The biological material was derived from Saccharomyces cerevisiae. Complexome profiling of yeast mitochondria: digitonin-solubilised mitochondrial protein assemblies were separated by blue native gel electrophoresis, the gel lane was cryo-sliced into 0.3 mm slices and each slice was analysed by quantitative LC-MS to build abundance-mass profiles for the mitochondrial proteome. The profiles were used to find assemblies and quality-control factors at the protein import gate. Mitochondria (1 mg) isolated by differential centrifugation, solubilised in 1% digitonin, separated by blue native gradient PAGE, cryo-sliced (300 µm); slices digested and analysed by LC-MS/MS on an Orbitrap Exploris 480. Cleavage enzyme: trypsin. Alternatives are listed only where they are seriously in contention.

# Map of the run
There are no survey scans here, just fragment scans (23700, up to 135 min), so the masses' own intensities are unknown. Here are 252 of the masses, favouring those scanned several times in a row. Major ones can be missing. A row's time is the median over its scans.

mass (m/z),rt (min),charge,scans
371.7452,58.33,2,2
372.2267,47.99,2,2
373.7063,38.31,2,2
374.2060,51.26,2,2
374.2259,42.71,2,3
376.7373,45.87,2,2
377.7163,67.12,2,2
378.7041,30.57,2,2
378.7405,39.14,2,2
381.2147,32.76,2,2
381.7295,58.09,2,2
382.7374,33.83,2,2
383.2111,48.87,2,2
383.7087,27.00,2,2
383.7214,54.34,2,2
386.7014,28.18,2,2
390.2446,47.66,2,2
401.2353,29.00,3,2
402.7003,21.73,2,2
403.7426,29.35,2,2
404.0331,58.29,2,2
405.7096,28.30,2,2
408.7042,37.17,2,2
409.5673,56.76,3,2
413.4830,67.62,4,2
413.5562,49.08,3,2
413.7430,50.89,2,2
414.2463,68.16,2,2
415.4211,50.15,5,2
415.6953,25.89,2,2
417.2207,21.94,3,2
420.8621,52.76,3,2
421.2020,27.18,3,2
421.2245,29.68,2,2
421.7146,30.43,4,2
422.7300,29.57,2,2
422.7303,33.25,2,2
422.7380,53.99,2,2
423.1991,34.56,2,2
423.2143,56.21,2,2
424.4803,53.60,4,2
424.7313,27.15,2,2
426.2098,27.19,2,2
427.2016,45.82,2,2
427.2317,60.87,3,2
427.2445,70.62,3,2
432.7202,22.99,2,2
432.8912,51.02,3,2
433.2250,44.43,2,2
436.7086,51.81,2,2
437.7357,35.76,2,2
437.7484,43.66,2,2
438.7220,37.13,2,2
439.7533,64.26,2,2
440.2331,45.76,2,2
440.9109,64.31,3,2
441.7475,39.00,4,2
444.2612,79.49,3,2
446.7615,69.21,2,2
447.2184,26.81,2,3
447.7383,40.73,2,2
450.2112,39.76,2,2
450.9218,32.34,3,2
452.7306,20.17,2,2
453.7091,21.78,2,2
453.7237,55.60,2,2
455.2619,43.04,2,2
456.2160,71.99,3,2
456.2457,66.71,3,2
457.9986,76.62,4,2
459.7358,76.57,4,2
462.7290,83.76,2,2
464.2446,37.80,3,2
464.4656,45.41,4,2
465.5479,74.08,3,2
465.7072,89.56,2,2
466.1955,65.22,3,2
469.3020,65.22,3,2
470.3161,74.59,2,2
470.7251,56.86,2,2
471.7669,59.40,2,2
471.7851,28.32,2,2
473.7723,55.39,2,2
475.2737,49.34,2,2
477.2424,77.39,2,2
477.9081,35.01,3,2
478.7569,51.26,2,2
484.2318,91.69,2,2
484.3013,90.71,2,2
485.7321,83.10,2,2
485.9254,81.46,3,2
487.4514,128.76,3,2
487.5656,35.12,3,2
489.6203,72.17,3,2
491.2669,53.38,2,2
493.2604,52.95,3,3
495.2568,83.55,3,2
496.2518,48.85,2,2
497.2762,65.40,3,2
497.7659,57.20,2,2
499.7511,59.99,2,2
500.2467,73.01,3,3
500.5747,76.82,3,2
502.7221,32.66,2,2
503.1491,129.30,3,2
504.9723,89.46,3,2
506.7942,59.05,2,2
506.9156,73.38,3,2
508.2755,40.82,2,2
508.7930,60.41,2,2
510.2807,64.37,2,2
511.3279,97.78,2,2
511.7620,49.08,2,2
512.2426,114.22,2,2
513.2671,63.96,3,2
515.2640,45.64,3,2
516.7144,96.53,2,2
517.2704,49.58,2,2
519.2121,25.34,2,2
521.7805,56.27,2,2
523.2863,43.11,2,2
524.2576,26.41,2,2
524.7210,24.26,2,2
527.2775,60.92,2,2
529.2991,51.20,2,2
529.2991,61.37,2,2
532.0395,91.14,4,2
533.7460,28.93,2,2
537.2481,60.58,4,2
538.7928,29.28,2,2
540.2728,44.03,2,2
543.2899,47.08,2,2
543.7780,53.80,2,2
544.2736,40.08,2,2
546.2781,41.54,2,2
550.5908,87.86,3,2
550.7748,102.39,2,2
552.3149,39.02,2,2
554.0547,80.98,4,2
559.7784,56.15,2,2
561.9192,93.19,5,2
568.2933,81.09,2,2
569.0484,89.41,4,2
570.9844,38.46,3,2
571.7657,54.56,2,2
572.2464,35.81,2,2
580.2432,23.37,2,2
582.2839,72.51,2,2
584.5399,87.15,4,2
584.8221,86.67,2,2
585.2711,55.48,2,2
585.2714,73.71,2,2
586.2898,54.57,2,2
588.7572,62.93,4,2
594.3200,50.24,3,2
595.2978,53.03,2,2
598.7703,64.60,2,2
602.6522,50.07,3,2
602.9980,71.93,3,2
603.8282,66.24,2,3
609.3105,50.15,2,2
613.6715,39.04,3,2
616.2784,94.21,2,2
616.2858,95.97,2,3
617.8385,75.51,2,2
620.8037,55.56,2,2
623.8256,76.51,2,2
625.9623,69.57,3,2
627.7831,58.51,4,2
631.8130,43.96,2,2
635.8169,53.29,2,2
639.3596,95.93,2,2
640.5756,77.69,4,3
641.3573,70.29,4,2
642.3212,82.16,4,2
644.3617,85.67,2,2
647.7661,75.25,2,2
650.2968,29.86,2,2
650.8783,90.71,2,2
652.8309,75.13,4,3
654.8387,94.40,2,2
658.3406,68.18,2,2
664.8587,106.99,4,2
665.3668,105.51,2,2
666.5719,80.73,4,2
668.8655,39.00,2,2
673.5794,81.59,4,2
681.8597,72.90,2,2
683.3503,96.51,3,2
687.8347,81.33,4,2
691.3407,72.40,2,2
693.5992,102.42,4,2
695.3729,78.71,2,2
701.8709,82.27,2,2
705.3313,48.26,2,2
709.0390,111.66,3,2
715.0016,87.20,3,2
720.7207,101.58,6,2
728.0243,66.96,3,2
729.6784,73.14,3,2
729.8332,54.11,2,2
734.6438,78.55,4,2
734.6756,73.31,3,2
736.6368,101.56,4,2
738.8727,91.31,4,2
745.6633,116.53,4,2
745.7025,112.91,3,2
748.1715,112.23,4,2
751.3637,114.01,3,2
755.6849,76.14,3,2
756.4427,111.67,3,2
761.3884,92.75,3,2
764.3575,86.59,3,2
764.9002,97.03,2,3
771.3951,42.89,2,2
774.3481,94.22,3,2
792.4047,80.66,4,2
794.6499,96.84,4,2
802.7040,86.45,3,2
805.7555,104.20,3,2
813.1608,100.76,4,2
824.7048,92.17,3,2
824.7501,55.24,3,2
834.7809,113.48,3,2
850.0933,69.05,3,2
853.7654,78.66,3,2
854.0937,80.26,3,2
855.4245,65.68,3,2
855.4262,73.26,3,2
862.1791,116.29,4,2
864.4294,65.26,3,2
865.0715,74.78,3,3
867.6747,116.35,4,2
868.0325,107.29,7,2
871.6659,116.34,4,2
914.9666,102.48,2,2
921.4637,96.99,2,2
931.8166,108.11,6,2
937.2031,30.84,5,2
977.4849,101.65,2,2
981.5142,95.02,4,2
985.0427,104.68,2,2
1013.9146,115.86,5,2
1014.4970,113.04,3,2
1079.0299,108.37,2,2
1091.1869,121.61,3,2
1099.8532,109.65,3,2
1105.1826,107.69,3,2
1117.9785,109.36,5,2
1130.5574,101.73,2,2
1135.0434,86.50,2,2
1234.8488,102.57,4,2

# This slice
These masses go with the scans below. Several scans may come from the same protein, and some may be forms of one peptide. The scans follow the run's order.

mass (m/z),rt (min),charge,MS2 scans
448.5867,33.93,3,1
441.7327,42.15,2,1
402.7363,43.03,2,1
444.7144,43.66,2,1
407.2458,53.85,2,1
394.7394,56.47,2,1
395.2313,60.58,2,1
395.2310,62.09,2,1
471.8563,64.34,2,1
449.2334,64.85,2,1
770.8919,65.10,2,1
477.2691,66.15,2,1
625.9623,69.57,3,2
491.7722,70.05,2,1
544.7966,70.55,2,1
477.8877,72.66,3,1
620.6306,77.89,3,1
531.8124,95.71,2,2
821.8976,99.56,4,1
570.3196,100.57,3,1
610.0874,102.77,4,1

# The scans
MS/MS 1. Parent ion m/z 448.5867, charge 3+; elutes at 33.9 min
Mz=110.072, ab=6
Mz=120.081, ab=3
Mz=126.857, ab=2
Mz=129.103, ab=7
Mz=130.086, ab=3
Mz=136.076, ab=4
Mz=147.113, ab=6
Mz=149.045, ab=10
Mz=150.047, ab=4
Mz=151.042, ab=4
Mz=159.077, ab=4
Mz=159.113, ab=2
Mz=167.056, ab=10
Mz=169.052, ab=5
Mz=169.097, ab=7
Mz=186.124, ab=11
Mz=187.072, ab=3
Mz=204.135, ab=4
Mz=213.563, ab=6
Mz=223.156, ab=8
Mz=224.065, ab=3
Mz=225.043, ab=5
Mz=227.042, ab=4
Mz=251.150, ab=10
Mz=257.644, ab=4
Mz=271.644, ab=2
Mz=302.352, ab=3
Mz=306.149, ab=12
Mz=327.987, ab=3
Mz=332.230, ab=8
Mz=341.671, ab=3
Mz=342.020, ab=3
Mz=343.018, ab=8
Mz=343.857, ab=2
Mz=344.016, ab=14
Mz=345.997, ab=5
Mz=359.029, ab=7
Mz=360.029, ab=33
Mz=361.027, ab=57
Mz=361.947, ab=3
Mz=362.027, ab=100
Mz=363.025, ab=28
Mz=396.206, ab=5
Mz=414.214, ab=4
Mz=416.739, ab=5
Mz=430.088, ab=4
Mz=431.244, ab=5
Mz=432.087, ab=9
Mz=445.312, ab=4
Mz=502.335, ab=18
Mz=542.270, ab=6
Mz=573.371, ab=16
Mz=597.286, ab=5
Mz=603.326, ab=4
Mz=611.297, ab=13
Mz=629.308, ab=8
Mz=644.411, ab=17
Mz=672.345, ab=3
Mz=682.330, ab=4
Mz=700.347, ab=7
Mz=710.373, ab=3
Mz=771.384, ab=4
Suggested sequence: SRDTVGPWKLGK
Confidence in the match: tentative
Protein: Probable serine/threonine-protein kinase HSL1 (HSL1, P34244), if the peptide is right
Annotated peaks: 147.11 y1 | 204.14 y2 | 159.11 y3++ | 445.31 y4 | 223.16 y4++ | 129.10 y1-H2O | 130.09 y1-NH3 | 186.12 y2-H2O

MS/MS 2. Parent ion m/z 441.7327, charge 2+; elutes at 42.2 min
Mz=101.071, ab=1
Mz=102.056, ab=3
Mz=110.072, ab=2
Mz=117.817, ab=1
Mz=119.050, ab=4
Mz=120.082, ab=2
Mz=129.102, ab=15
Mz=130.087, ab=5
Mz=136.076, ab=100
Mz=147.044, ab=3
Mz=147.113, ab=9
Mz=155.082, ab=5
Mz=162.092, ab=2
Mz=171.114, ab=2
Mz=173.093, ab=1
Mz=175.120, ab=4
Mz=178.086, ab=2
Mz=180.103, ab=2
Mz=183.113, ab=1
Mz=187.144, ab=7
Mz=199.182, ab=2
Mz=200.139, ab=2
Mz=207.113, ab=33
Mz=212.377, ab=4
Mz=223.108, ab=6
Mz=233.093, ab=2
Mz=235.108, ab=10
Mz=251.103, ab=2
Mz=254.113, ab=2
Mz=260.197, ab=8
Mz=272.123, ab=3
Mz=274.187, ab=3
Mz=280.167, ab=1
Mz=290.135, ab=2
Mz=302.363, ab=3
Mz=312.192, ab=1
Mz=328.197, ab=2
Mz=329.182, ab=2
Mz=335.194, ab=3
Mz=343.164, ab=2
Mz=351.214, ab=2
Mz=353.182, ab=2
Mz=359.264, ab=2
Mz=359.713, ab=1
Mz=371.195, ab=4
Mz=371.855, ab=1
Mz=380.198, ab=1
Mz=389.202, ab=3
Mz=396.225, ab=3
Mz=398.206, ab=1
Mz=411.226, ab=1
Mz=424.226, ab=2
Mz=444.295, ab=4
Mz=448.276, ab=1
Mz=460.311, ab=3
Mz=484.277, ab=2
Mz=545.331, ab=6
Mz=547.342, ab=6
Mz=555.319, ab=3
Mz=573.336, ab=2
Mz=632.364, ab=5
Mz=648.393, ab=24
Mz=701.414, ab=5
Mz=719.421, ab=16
Suggested sequence: YSSPLTSK
Confidence in the match: firm
Protein: Protein CWH43 (CWH43, P25618)
Annotated peaks: 147.11 y1 | 335.19 y3 | 448.28 y4 | 545.33 y5 | 632.36 y6 | 251.10 b2 | 129.10 y1-H2O | 130.09 y1-NH3 | 233.09 b2-H2O | 223.11 a2 | 254.11 internal SSP-H2O | 272.12 internal SSP | 312.19 internal PLT | 136.08 immonium Y

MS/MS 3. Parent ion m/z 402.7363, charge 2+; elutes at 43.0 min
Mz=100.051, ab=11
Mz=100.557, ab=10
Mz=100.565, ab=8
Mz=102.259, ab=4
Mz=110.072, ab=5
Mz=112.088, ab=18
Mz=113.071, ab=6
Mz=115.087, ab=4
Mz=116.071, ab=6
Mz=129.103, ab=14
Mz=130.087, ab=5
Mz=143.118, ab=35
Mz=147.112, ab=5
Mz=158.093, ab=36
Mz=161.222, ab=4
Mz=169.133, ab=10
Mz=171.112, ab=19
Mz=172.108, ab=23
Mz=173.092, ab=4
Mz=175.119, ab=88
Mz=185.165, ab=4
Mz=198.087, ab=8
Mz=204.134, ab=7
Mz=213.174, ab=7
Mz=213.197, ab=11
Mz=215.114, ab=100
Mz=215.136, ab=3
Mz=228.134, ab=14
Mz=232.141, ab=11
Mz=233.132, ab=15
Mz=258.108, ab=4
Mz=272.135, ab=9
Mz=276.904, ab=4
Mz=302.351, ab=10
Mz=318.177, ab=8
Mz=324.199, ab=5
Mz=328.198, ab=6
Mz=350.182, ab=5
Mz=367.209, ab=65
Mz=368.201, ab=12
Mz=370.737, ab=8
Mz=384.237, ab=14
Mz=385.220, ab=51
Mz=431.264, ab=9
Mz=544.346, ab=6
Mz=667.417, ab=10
Suggested sequence: M(+15.99)LIINGK
Confidence in the match: good
Protein: Protein CWH43 (CWH43, P25618)
Annotated peaks: 147.11 y1 | 204.13 y2 | 318.18 y3 | 431.26 y4 | 544.35 y5 | 129.10 y1-H2O | 130.09 y1-NH3 | 233.13 a2 | 370.74 precursor-CH4SO++

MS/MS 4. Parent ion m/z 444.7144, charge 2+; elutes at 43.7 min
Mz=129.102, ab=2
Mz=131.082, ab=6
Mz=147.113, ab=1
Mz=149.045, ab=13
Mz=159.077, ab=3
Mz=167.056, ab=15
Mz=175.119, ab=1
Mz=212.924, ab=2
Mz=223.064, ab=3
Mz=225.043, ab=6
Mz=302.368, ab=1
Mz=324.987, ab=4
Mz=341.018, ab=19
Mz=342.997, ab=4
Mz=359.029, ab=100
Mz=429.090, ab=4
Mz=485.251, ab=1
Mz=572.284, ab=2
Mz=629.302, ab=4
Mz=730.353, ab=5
Suggested sequence: SATGSYFR
Confidence in the match: good
Protein: Protein CWH43 (CWH43, P25618)
Annotated peaks: 175.12 y1 | 485.25 y3 | 572.28 y4 | 629.30 y5 | 730.35 y6 | 159.08 b2 | 131.08 a2

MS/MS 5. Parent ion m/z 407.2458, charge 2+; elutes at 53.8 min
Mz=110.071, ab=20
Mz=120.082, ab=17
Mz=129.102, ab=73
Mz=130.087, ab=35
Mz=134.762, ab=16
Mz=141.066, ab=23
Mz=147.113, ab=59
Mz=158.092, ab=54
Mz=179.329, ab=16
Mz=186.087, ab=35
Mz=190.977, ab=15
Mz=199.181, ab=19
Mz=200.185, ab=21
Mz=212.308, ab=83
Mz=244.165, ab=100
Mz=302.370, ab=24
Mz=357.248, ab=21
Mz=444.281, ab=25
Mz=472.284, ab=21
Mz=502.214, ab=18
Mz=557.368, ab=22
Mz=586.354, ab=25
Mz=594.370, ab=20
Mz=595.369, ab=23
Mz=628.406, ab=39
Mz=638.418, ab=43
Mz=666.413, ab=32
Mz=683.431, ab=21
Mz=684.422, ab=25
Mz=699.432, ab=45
Suggested sequence: NAALSLPK
Confidence in the match: firm
Protein: tRNA-splicing endonuclease subunit SEN54 (SEN54, Q02825)
Annotated peaks: 147.11 y1 | 244.17 y2 | 357.25 y3 | 444.28 y4 | 557.37 y5 | 628.41 y6 | 699.43 y7 | 186.09 b2 | 129.10 y1-H2O | 130.09 y1-NH3 | 158.09 a2

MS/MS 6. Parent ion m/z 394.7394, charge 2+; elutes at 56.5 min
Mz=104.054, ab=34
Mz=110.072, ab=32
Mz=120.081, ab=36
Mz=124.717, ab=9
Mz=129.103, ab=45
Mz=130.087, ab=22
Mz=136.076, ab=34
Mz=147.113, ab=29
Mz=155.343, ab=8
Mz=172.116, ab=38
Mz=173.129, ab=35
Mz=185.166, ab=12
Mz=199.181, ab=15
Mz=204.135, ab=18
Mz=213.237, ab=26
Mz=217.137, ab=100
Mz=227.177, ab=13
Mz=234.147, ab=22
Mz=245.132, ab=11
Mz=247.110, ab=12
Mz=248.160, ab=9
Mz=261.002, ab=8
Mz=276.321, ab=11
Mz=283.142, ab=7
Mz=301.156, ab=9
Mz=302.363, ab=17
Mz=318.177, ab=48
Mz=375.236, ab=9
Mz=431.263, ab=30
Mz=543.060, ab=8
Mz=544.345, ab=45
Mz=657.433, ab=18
Relative to scan 3, this peptide measures about 15.99 Da lighter. The peaks in common include that scan's y1, y2, y3, y4 and y5.
Suggested sequence: MLIINGK
Confidence in the match: firm
Protein: Protein CWH43 (CWH43, P25618)
Annotated peaks: 147.11 y1 | 204.14 y2 | 318.18 y3 | 431.26 y4 | 544.35 y5 | 657.43 y6 | 245.13 b2 | 129.10 y1-H2O | 130.09 y1-NH3 | 301.16 y3-NH3 | 217.14 a2 | 199.18 internal LI-CO | 227.18 internal LI | 104.05 immonium M

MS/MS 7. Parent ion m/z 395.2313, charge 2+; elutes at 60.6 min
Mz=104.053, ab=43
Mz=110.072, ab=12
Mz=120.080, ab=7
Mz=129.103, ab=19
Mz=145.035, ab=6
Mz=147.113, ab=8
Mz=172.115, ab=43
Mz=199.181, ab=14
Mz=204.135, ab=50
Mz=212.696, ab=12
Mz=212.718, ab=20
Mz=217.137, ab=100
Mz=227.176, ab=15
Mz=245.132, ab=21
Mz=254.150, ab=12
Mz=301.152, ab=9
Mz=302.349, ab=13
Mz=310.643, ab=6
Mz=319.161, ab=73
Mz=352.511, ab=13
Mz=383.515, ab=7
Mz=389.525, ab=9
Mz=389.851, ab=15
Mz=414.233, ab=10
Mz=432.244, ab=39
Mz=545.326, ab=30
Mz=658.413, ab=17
Relative to scan 6, this peptide measures about 0.98 Da heavier. The peaks in common include that scan's b2, y1 and y2. Moved by the same mass: that scan's y3 to 319.16, y4 to 432.24, y5 to 545.33, y6 to 658.41.
Suggested sequence: MLIIN(+0.98)GK
Confidence in the match: firm
Protein: Protein CWH43 (CWH43, P25618)
Annotated peaks: 147.11 y1 | 204.14 y2 | 319.16 y3 | 432.24 y4 | 545.33 y5 | 658.41 y6 | 245.13 b2 | 129.10 y1-H2O | 301.15 y3-H2O | 414.23 y4-H2O | 217.14 a2 | 199.18 internal LI-CO | 227.18 internal LI | 104.05 immonium M

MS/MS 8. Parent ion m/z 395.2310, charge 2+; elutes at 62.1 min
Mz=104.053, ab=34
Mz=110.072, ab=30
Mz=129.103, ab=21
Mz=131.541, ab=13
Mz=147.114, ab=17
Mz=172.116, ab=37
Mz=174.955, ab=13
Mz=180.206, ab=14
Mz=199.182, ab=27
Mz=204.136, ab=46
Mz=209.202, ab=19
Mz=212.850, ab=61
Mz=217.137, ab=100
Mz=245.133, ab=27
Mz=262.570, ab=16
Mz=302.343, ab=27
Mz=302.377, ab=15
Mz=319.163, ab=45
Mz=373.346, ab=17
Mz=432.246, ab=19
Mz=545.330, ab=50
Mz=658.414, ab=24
The same precursor as scan 7, but 2 min later. The peaks in common include scan 7's b2, y1, y2, y3, y4, y5 and y6.
Suggested sequence: MLIIN(+0.98)GK
Confidence in the match: firm
Protein: Protein CWH43 (CWH43, P25618)
Annotated peaks: 147.11 y1 | 204.14 y2 | 319.16 y3 | 432.25 y4 | 545.33 y5 | 658.41 y6 | 245.13 b2 | 129.10 y1-H2O | 217.14 a2 | 104.05 immonium M

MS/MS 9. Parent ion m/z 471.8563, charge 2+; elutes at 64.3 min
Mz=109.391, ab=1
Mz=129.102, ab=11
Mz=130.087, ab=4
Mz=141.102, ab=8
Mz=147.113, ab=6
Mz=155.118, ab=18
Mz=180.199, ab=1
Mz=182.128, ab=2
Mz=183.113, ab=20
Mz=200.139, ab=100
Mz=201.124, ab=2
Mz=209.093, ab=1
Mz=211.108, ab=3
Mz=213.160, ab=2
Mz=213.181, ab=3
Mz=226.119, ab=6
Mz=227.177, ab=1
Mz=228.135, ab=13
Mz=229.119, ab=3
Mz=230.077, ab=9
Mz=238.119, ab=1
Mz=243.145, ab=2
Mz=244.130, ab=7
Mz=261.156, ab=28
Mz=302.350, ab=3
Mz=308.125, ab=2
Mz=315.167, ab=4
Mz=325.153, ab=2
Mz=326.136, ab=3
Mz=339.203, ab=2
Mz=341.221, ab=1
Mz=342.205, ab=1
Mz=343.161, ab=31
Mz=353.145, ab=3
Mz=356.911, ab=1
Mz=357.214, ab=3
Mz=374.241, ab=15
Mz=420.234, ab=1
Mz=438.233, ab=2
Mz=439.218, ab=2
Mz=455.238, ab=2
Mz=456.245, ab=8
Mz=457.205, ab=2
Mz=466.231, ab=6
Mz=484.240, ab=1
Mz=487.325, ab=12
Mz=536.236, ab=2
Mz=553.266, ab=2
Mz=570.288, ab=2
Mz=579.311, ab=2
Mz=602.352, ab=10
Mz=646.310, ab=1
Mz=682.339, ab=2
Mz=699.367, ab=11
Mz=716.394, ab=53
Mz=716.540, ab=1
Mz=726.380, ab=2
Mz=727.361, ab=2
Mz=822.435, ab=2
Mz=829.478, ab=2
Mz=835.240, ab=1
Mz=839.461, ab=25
Suggested sequence: no reliable match

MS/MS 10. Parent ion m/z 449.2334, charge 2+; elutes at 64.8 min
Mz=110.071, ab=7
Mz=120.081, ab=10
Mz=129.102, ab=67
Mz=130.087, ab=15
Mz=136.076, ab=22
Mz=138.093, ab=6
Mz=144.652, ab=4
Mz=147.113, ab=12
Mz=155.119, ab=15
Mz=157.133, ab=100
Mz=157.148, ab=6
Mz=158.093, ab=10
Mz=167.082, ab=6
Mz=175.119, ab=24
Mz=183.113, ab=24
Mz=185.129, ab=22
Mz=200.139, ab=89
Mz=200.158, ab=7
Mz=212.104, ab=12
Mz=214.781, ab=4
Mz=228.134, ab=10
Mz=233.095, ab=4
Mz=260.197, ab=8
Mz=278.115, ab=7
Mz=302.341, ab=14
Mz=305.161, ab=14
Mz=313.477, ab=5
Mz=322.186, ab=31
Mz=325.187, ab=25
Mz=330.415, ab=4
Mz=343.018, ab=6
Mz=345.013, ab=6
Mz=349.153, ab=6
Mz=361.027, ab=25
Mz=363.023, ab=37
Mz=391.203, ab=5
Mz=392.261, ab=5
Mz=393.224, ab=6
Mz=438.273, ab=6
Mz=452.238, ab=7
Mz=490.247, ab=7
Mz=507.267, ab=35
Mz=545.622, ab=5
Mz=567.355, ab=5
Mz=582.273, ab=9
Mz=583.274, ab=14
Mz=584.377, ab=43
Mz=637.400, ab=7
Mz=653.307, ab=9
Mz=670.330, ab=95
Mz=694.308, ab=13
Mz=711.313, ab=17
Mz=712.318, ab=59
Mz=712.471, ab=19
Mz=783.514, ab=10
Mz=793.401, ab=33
Suggested sequence: NLYNAFR
Confidence in the match: firm
Protein: Protein PET54 (PET54, P10834)
Annotated peaks: 175.12 y1 | 322.19 y2 | 393.22 y3 | 507.27 y4 | 670.33 y5 | 228.13 b2 | 158.09 y1-NH3 | 305.16 y2-NH3 | 653.31 y5-NH3 | 200.14 a2 | 349.15 internal YNA | 120.08 immonium F | 136.08 immonium Y

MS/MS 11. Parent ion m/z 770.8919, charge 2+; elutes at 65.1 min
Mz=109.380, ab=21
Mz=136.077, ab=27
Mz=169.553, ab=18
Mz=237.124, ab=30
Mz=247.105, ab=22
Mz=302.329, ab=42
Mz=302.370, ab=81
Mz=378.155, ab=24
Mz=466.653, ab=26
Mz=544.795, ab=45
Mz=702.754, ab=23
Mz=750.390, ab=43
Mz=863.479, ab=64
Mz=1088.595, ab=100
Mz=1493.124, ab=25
Suggested sequence: YTTSPQLYQGLNR
Confidence in the match: good
Protein: tRNA-splicing endonuclease subunit SEN54 (SEN54, Q02825)
Annotated peaks: 750.39 y6 | 863.48 y7 | 1088.60 y9 | 544.80 y9++ | 247.11 b2-H2O | 237.12 a2 | 136.08 immonium Y

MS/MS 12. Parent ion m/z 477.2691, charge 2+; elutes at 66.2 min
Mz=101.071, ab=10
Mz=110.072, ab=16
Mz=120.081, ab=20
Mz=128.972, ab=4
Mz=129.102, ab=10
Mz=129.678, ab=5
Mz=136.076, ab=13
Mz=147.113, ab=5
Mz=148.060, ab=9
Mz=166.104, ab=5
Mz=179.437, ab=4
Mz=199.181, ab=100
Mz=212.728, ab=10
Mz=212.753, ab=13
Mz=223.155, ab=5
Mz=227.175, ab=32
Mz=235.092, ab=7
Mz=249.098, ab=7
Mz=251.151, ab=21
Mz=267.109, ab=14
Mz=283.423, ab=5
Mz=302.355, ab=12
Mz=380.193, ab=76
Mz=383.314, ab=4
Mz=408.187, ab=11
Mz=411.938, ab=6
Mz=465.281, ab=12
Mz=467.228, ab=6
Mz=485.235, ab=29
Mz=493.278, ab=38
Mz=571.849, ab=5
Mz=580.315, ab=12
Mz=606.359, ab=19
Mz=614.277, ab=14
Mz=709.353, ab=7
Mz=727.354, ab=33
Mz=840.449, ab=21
Suggested sequence: ILIEHLSE
Confidence in the match: firm
Protein: Protein PET54 (PET54, P10834)
Annotated peaks: 148.06 y1 | 235.09 y2 | 485.24 y4 | 614.28 y5 | 727.35 y6 | 840.45 y7 | 227.18 b2 | 606.36 b5 | 467.23 y4-H2O | 709.35 y6-H2O | 199.18 a2 | 223.16 internal HL-CO | 249.10 internal EH-H2O | 251.15 internal HL | 267.11 internal EH | 380.19 internal IEH | 493.28 internal LIEH | 110.07 immonium H

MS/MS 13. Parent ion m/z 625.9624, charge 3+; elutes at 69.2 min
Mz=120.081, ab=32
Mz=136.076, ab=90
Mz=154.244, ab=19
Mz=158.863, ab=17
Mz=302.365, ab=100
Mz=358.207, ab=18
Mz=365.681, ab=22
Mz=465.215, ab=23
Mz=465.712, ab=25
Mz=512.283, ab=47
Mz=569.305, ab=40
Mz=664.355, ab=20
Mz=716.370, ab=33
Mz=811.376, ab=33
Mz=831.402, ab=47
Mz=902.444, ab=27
Suggested sequence: LAHDLNM(+15.99)YADFGPGPNK
Confidence in the match: good
Protein: Protein CWH43 (CWH43, P25618)
Annotated peaks: 358.21 y3 | 512.28 y5 | 569.31 y6 | 716.37 y7 | 831.40 y8 | 902.44 y9 | 811.38 b7 | 120.08 immonium F | 136.08 immonium Y

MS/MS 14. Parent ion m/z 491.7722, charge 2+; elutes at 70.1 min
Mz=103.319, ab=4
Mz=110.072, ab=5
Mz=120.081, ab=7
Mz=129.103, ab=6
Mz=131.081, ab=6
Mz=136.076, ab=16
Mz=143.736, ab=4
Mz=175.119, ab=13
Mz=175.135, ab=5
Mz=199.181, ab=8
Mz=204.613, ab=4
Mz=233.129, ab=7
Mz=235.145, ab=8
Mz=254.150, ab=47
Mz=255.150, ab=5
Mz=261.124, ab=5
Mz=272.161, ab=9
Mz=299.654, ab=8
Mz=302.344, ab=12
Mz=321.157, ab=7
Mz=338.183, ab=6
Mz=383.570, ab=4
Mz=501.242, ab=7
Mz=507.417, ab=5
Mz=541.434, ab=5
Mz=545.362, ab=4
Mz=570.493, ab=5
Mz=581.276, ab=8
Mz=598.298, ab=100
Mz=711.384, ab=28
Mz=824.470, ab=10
Suggested sequence: GTILPYYR
Confidence in the match: firm
Protein: tRNA-splicing endonuclease subunit SEN54 (SEN54, Q02825)
Annotated peaks: 175.12 y1 | 338.18 y2 | 501.24 y3 | 598.30 y4 | 299.65 y4++ | 711.38 y5 | 824.47 y6 | 272.16 b3 | 321.16 y2-NH3 | 581.28 y4-NH3 | 254.15 b3-H2O | 131.08 a2 | 233.13 internal PY-CO | 261.12 internal PY | 136.08 immonium Y

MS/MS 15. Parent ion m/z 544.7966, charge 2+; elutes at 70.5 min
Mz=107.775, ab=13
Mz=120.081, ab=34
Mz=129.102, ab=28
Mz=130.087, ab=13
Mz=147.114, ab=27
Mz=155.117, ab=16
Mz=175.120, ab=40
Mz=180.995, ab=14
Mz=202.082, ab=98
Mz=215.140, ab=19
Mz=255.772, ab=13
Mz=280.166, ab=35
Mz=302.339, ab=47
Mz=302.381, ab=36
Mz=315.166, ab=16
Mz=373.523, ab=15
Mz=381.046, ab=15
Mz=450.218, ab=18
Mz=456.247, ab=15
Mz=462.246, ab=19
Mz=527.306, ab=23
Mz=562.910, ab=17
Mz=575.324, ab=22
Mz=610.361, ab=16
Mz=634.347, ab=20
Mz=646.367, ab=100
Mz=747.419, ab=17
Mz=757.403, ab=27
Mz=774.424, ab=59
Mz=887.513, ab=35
Suggested sequence: SNLQAITWR
Confidence in the match: firm
Protein: tRNA-splicing endonuclease subunit SEN54 (SEN54, Q02825)
Annotated peaks: 175.12 y1 | 462.25 y3 | 575.32 y4 | 646.37 y5 | 774.42 y6 | 887.51 y7 | 202.08 b2 | 315.17 b3 | 757.40 y6-NH3 | 215.14 internal IT

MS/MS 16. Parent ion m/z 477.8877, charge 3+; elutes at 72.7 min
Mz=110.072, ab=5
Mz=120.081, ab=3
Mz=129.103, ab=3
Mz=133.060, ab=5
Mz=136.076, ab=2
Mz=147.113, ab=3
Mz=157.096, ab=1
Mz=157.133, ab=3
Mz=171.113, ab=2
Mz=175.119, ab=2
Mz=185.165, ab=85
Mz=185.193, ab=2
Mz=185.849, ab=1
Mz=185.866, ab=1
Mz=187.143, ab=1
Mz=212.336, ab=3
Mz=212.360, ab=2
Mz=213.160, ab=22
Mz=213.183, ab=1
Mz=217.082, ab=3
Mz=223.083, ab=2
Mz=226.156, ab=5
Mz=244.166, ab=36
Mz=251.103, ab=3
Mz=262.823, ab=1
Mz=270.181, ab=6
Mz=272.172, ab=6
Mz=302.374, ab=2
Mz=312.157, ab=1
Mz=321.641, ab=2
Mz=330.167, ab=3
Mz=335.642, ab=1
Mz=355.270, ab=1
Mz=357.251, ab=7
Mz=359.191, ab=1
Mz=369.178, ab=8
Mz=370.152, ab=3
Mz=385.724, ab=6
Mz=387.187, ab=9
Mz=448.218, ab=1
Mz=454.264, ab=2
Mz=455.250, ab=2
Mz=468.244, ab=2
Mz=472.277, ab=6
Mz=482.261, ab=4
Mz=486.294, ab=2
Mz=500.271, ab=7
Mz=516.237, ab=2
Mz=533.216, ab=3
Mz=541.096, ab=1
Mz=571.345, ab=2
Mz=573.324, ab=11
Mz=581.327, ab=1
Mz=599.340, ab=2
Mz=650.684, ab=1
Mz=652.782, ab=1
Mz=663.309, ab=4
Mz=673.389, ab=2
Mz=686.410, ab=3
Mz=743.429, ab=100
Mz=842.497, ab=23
Suggested sequence: (+27.99)-GHFYHVFDEPR
Confidence in the match: speculative
Protein: Protein CWH43 (CWH43, P25618), if the peptide is right
Annotated peaks: 175.12 y1 | 272.17 y2 | 516.24 y4 | 663.31 y5 | 223.08 b2 | 370.15 b3 | 533.22 b4 | 335.64 b5++ | 110.07 immonium H | 120.08 immonium F | 136.08 immonium Y

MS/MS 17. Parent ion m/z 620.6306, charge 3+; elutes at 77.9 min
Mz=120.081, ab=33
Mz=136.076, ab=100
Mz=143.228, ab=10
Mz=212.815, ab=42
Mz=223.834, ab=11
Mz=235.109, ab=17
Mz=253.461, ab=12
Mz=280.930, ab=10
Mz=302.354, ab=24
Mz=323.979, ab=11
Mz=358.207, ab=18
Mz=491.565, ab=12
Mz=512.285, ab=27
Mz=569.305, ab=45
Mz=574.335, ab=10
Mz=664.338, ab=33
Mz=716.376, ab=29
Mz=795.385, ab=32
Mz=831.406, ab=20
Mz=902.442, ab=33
Relative to scan 13, the neutral mass is about 16.00 Da lighter. The peaks in common include scan 13's y3, y5, y6, y7, y8 and y9. Moved by the same mass: that scan's b7 to 795.39.
Suggested sequence: LAHDLNMYADFGPGPNK
Confidence in the match: firm
Protein: Protein CWH43 (CWH43, P25618)
Annotated peaks: 358.21 y3 | 512.29 y5 | 569.31 y6 | 716.38 y7 | 831.41 y8 | 902.44 y9 | 664.34 b6 | 795.39 b7 | 235.11 internal YA | 120.08 immonium F | 136.08 immonium Y

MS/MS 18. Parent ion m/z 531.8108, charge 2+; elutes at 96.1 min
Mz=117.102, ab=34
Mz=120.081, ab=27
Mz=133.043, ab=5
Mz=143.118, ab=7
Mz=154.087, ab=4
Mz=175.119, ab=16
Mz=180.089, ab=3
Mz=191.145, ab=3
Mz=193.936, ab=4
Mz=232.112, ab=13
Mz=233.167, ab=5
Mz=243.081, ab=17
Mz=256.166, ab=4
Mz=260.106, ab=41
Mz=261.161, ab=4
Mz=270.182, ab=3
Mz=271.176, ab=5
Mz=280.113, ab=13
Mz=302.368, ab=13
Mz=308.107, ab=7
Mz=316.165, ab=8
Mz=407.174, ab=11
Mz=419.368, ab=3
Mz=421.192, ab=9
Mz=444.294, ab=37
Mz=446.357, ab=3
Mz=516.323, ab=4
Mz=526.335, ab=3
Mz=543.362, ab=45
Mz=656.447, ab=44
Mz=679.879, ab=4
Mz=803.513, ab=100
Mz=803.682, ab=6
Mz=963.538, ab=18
Suggested sequence: VC(+57.02)FLVGVLR
Confidence in the match: firm
Protein: Protein CWH43 (CWH43, P25618)
Annotated peaks: 175.12 y1 | 444.29 y4 | 543.36 y5 | 656.45 y6 | 803.51 y7 | 963.54 y8 | 260.11 b2 | 407.17 b3 | 271.18 y2-NH3 | 526.34 y5-NH3 | 232.11 a2 | 233.17 internal FL-CO | 256.17 internal VGV | 261.16 internal FL | 270.18 internal LVG | 280.11 internal C(+57.02)F-CO | 308.11 internal C(+57.02)F | 421.19 internal C(+57.02)FL | 120.08 immonium F | 133.04 immonium C(cam)

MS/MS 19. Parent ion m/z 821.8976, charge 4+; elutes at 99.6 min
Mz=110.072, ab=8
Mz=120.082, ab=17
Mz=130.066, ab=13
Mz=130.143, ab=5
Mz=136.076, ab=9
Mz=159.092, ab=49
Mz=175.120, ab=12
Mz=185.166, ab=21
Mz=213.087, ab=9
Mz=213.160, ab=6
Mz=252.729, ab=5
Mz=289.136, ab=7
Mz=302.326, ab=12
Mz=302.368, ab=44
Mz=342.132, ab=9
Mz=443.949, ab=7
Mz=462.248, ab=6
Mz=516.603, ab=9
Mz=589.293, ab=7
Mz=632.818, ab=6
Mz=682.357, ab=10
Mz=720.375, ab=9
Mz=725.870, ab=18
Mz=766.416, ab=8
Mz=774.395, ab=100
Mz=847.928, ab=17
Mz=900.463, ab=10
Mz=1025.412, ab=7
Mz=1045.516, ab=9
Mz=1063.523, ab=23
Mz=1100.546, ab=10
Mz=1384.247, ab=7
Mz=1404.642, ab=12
Suggested sequence: IVTNAHYTYPDEWFPSVSATIGDRYPER
Confidence in the match: good
Protein: Protein CWH43 (CWH43, P25618)
Annotated peaks: 175.12 y1 | 720.38 y5 | 589.29 y10++ | 632.82 y11++ | 682.36 y12++ | 725.87 y13++ | 774.40 y14++ | 516.60 y14+++ | 847.93 y15++ | 213.16 b2 | 900.46 b8 | 1063.52 b9 | 1404.64 b12 | 1045.52 b9-H2O | 185.17 a2 | 213.09 internal PD | 342.13 internal PDE | 110.07 immonium H | 120.08 immonium F | 136.08 immonium Y | 159.09 immonium W

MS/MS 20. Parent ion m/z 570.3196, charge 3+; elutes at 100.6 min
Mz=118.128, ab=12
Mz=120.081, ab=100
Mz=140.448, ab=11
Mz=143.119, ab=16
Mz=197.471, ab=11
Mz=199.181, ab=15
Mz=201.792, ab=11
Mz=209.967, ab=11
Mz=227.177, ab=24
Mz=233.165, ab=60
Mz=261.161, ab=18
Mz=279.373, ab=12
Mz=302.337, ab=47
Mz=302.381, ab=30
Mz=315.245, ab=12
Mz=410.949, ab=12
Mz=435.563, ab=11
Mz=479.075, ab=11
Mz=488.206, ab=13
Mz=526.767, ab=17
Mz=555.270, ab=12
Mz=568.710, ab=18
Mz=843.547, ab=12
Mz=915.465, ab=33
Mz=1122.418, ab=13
Suggested sequence: FLLLLGHYYLNQSK
Confidence in the match: good
Protein: Protein CWH43 (CWH43, P25618)
Annotated peaks: 915.47 y7 | 526.77 y8++ | 555.27 y9++ | 261.16 b2 | 233.17 a2 | 199.18 internal LL-CO | 227.18 internal LL | 120.08 immonium F

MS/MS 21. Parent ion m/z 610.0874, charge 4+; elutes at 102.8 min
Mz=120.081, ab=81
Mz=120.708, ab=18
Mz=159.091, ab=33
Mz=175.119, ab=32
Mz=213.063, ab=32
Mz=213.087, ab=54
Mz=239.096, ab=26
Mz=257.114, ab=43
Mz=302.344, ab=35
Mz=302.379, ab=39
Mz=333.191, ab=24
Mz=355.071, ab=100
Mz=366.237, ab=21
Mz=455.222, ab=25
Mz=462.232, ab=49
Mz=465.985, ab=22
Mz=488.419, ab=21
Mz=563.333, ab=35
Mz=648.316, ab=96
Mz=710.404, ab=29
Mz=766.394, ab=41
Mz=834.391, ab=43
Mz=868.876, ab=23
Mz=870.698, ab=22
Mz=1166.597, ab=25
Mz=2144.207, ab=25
Suggested sequence: KIDIVLAFNEKPGNTSFFQIR
Confidence in the match: tentative
Protein: Protein CWH43 (CWH43, P25618), if the peptide is right
Annotated peaks: 175.12 y1 | 563.33 y4 | 710.40 y5 | 1166.60 y10 | 120.08 immonium F

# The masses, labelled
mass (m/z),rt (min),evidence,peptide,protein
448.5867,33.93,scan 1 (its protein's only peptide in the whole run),SRDTVGPWKLGK (only a guess),"HSL1, if the peptide is right (rests on one peptide)"
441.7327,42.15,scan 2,YSSPLTSK,CWH43
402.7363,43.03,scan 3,M(+15.99)LIINGK,CWH43
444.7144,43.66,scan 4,SATGSYFR,CWH43
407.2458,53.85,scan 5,NAALSLPK,SEN54
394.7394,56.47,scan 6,MLIINGK,CWH43
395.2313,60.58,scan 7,MLIIN(+0.98)GK,CWH43
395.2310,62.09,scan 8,MLIIN(+0.98)GK,CWH43
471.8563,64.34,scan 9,not assigned,-
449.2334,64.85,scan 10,NLYNAFR,PET54
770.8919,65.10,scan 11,YTTSPQLYQGLNR,SEN54
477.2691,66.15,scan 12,ILIEHLSE,PET54
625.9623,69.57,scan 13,LAHDLNM(+15.99)YADFGPGPNK,CWH43
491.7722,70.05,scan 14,GTILPYYR,SEN54
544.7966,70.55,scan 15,SNLQAITWR,SEN54
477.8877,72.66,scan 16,(+27.99)-GHFYHVFDEPR (only a guess),"CWH43, if the peptide is right"
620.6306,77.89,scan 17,LAHDLNMYADFGPGPNK,CWH43
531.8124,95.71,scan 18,VC(+57.02)FLVGVLR,CWH43
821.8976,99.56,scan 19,IVTNAHYTYPDEWFPSVSATIGDRYPER,CWH43
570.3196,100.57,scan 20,FLLLLGHYYLNQSK,CWH43
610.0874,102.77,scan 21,KIDIVLAFNEKPGNTSFFQIR (uncertain),"CWH43, if the peptide is right"

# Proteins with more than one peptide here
- Scans 2, 3, 4, 6, 7, 8, 13, 17, 18, 19 and 20: 7 peptides of Protein CWH43 (CWH43, P25618). These scans cover residues 1-7, 36-63, 78-100, 140-147, 258-265 and 736-752 of its 953 residues. Scans 16 and 21 may belong here too.
- Scans 5, 11, 14 and 15: 4 peptides of tRNA-splicing endonuclease subunit SEN54 (SEN54, Q02825). These scans cover residues 42-49, 138-145, 214-222 and 250-262 of its 467 residues.
- Scans 10 and 12: 2 peptides of Protein PET54 (PET54, P10834). These scans cover residues 155-161 and 286-293 of its 293 residues.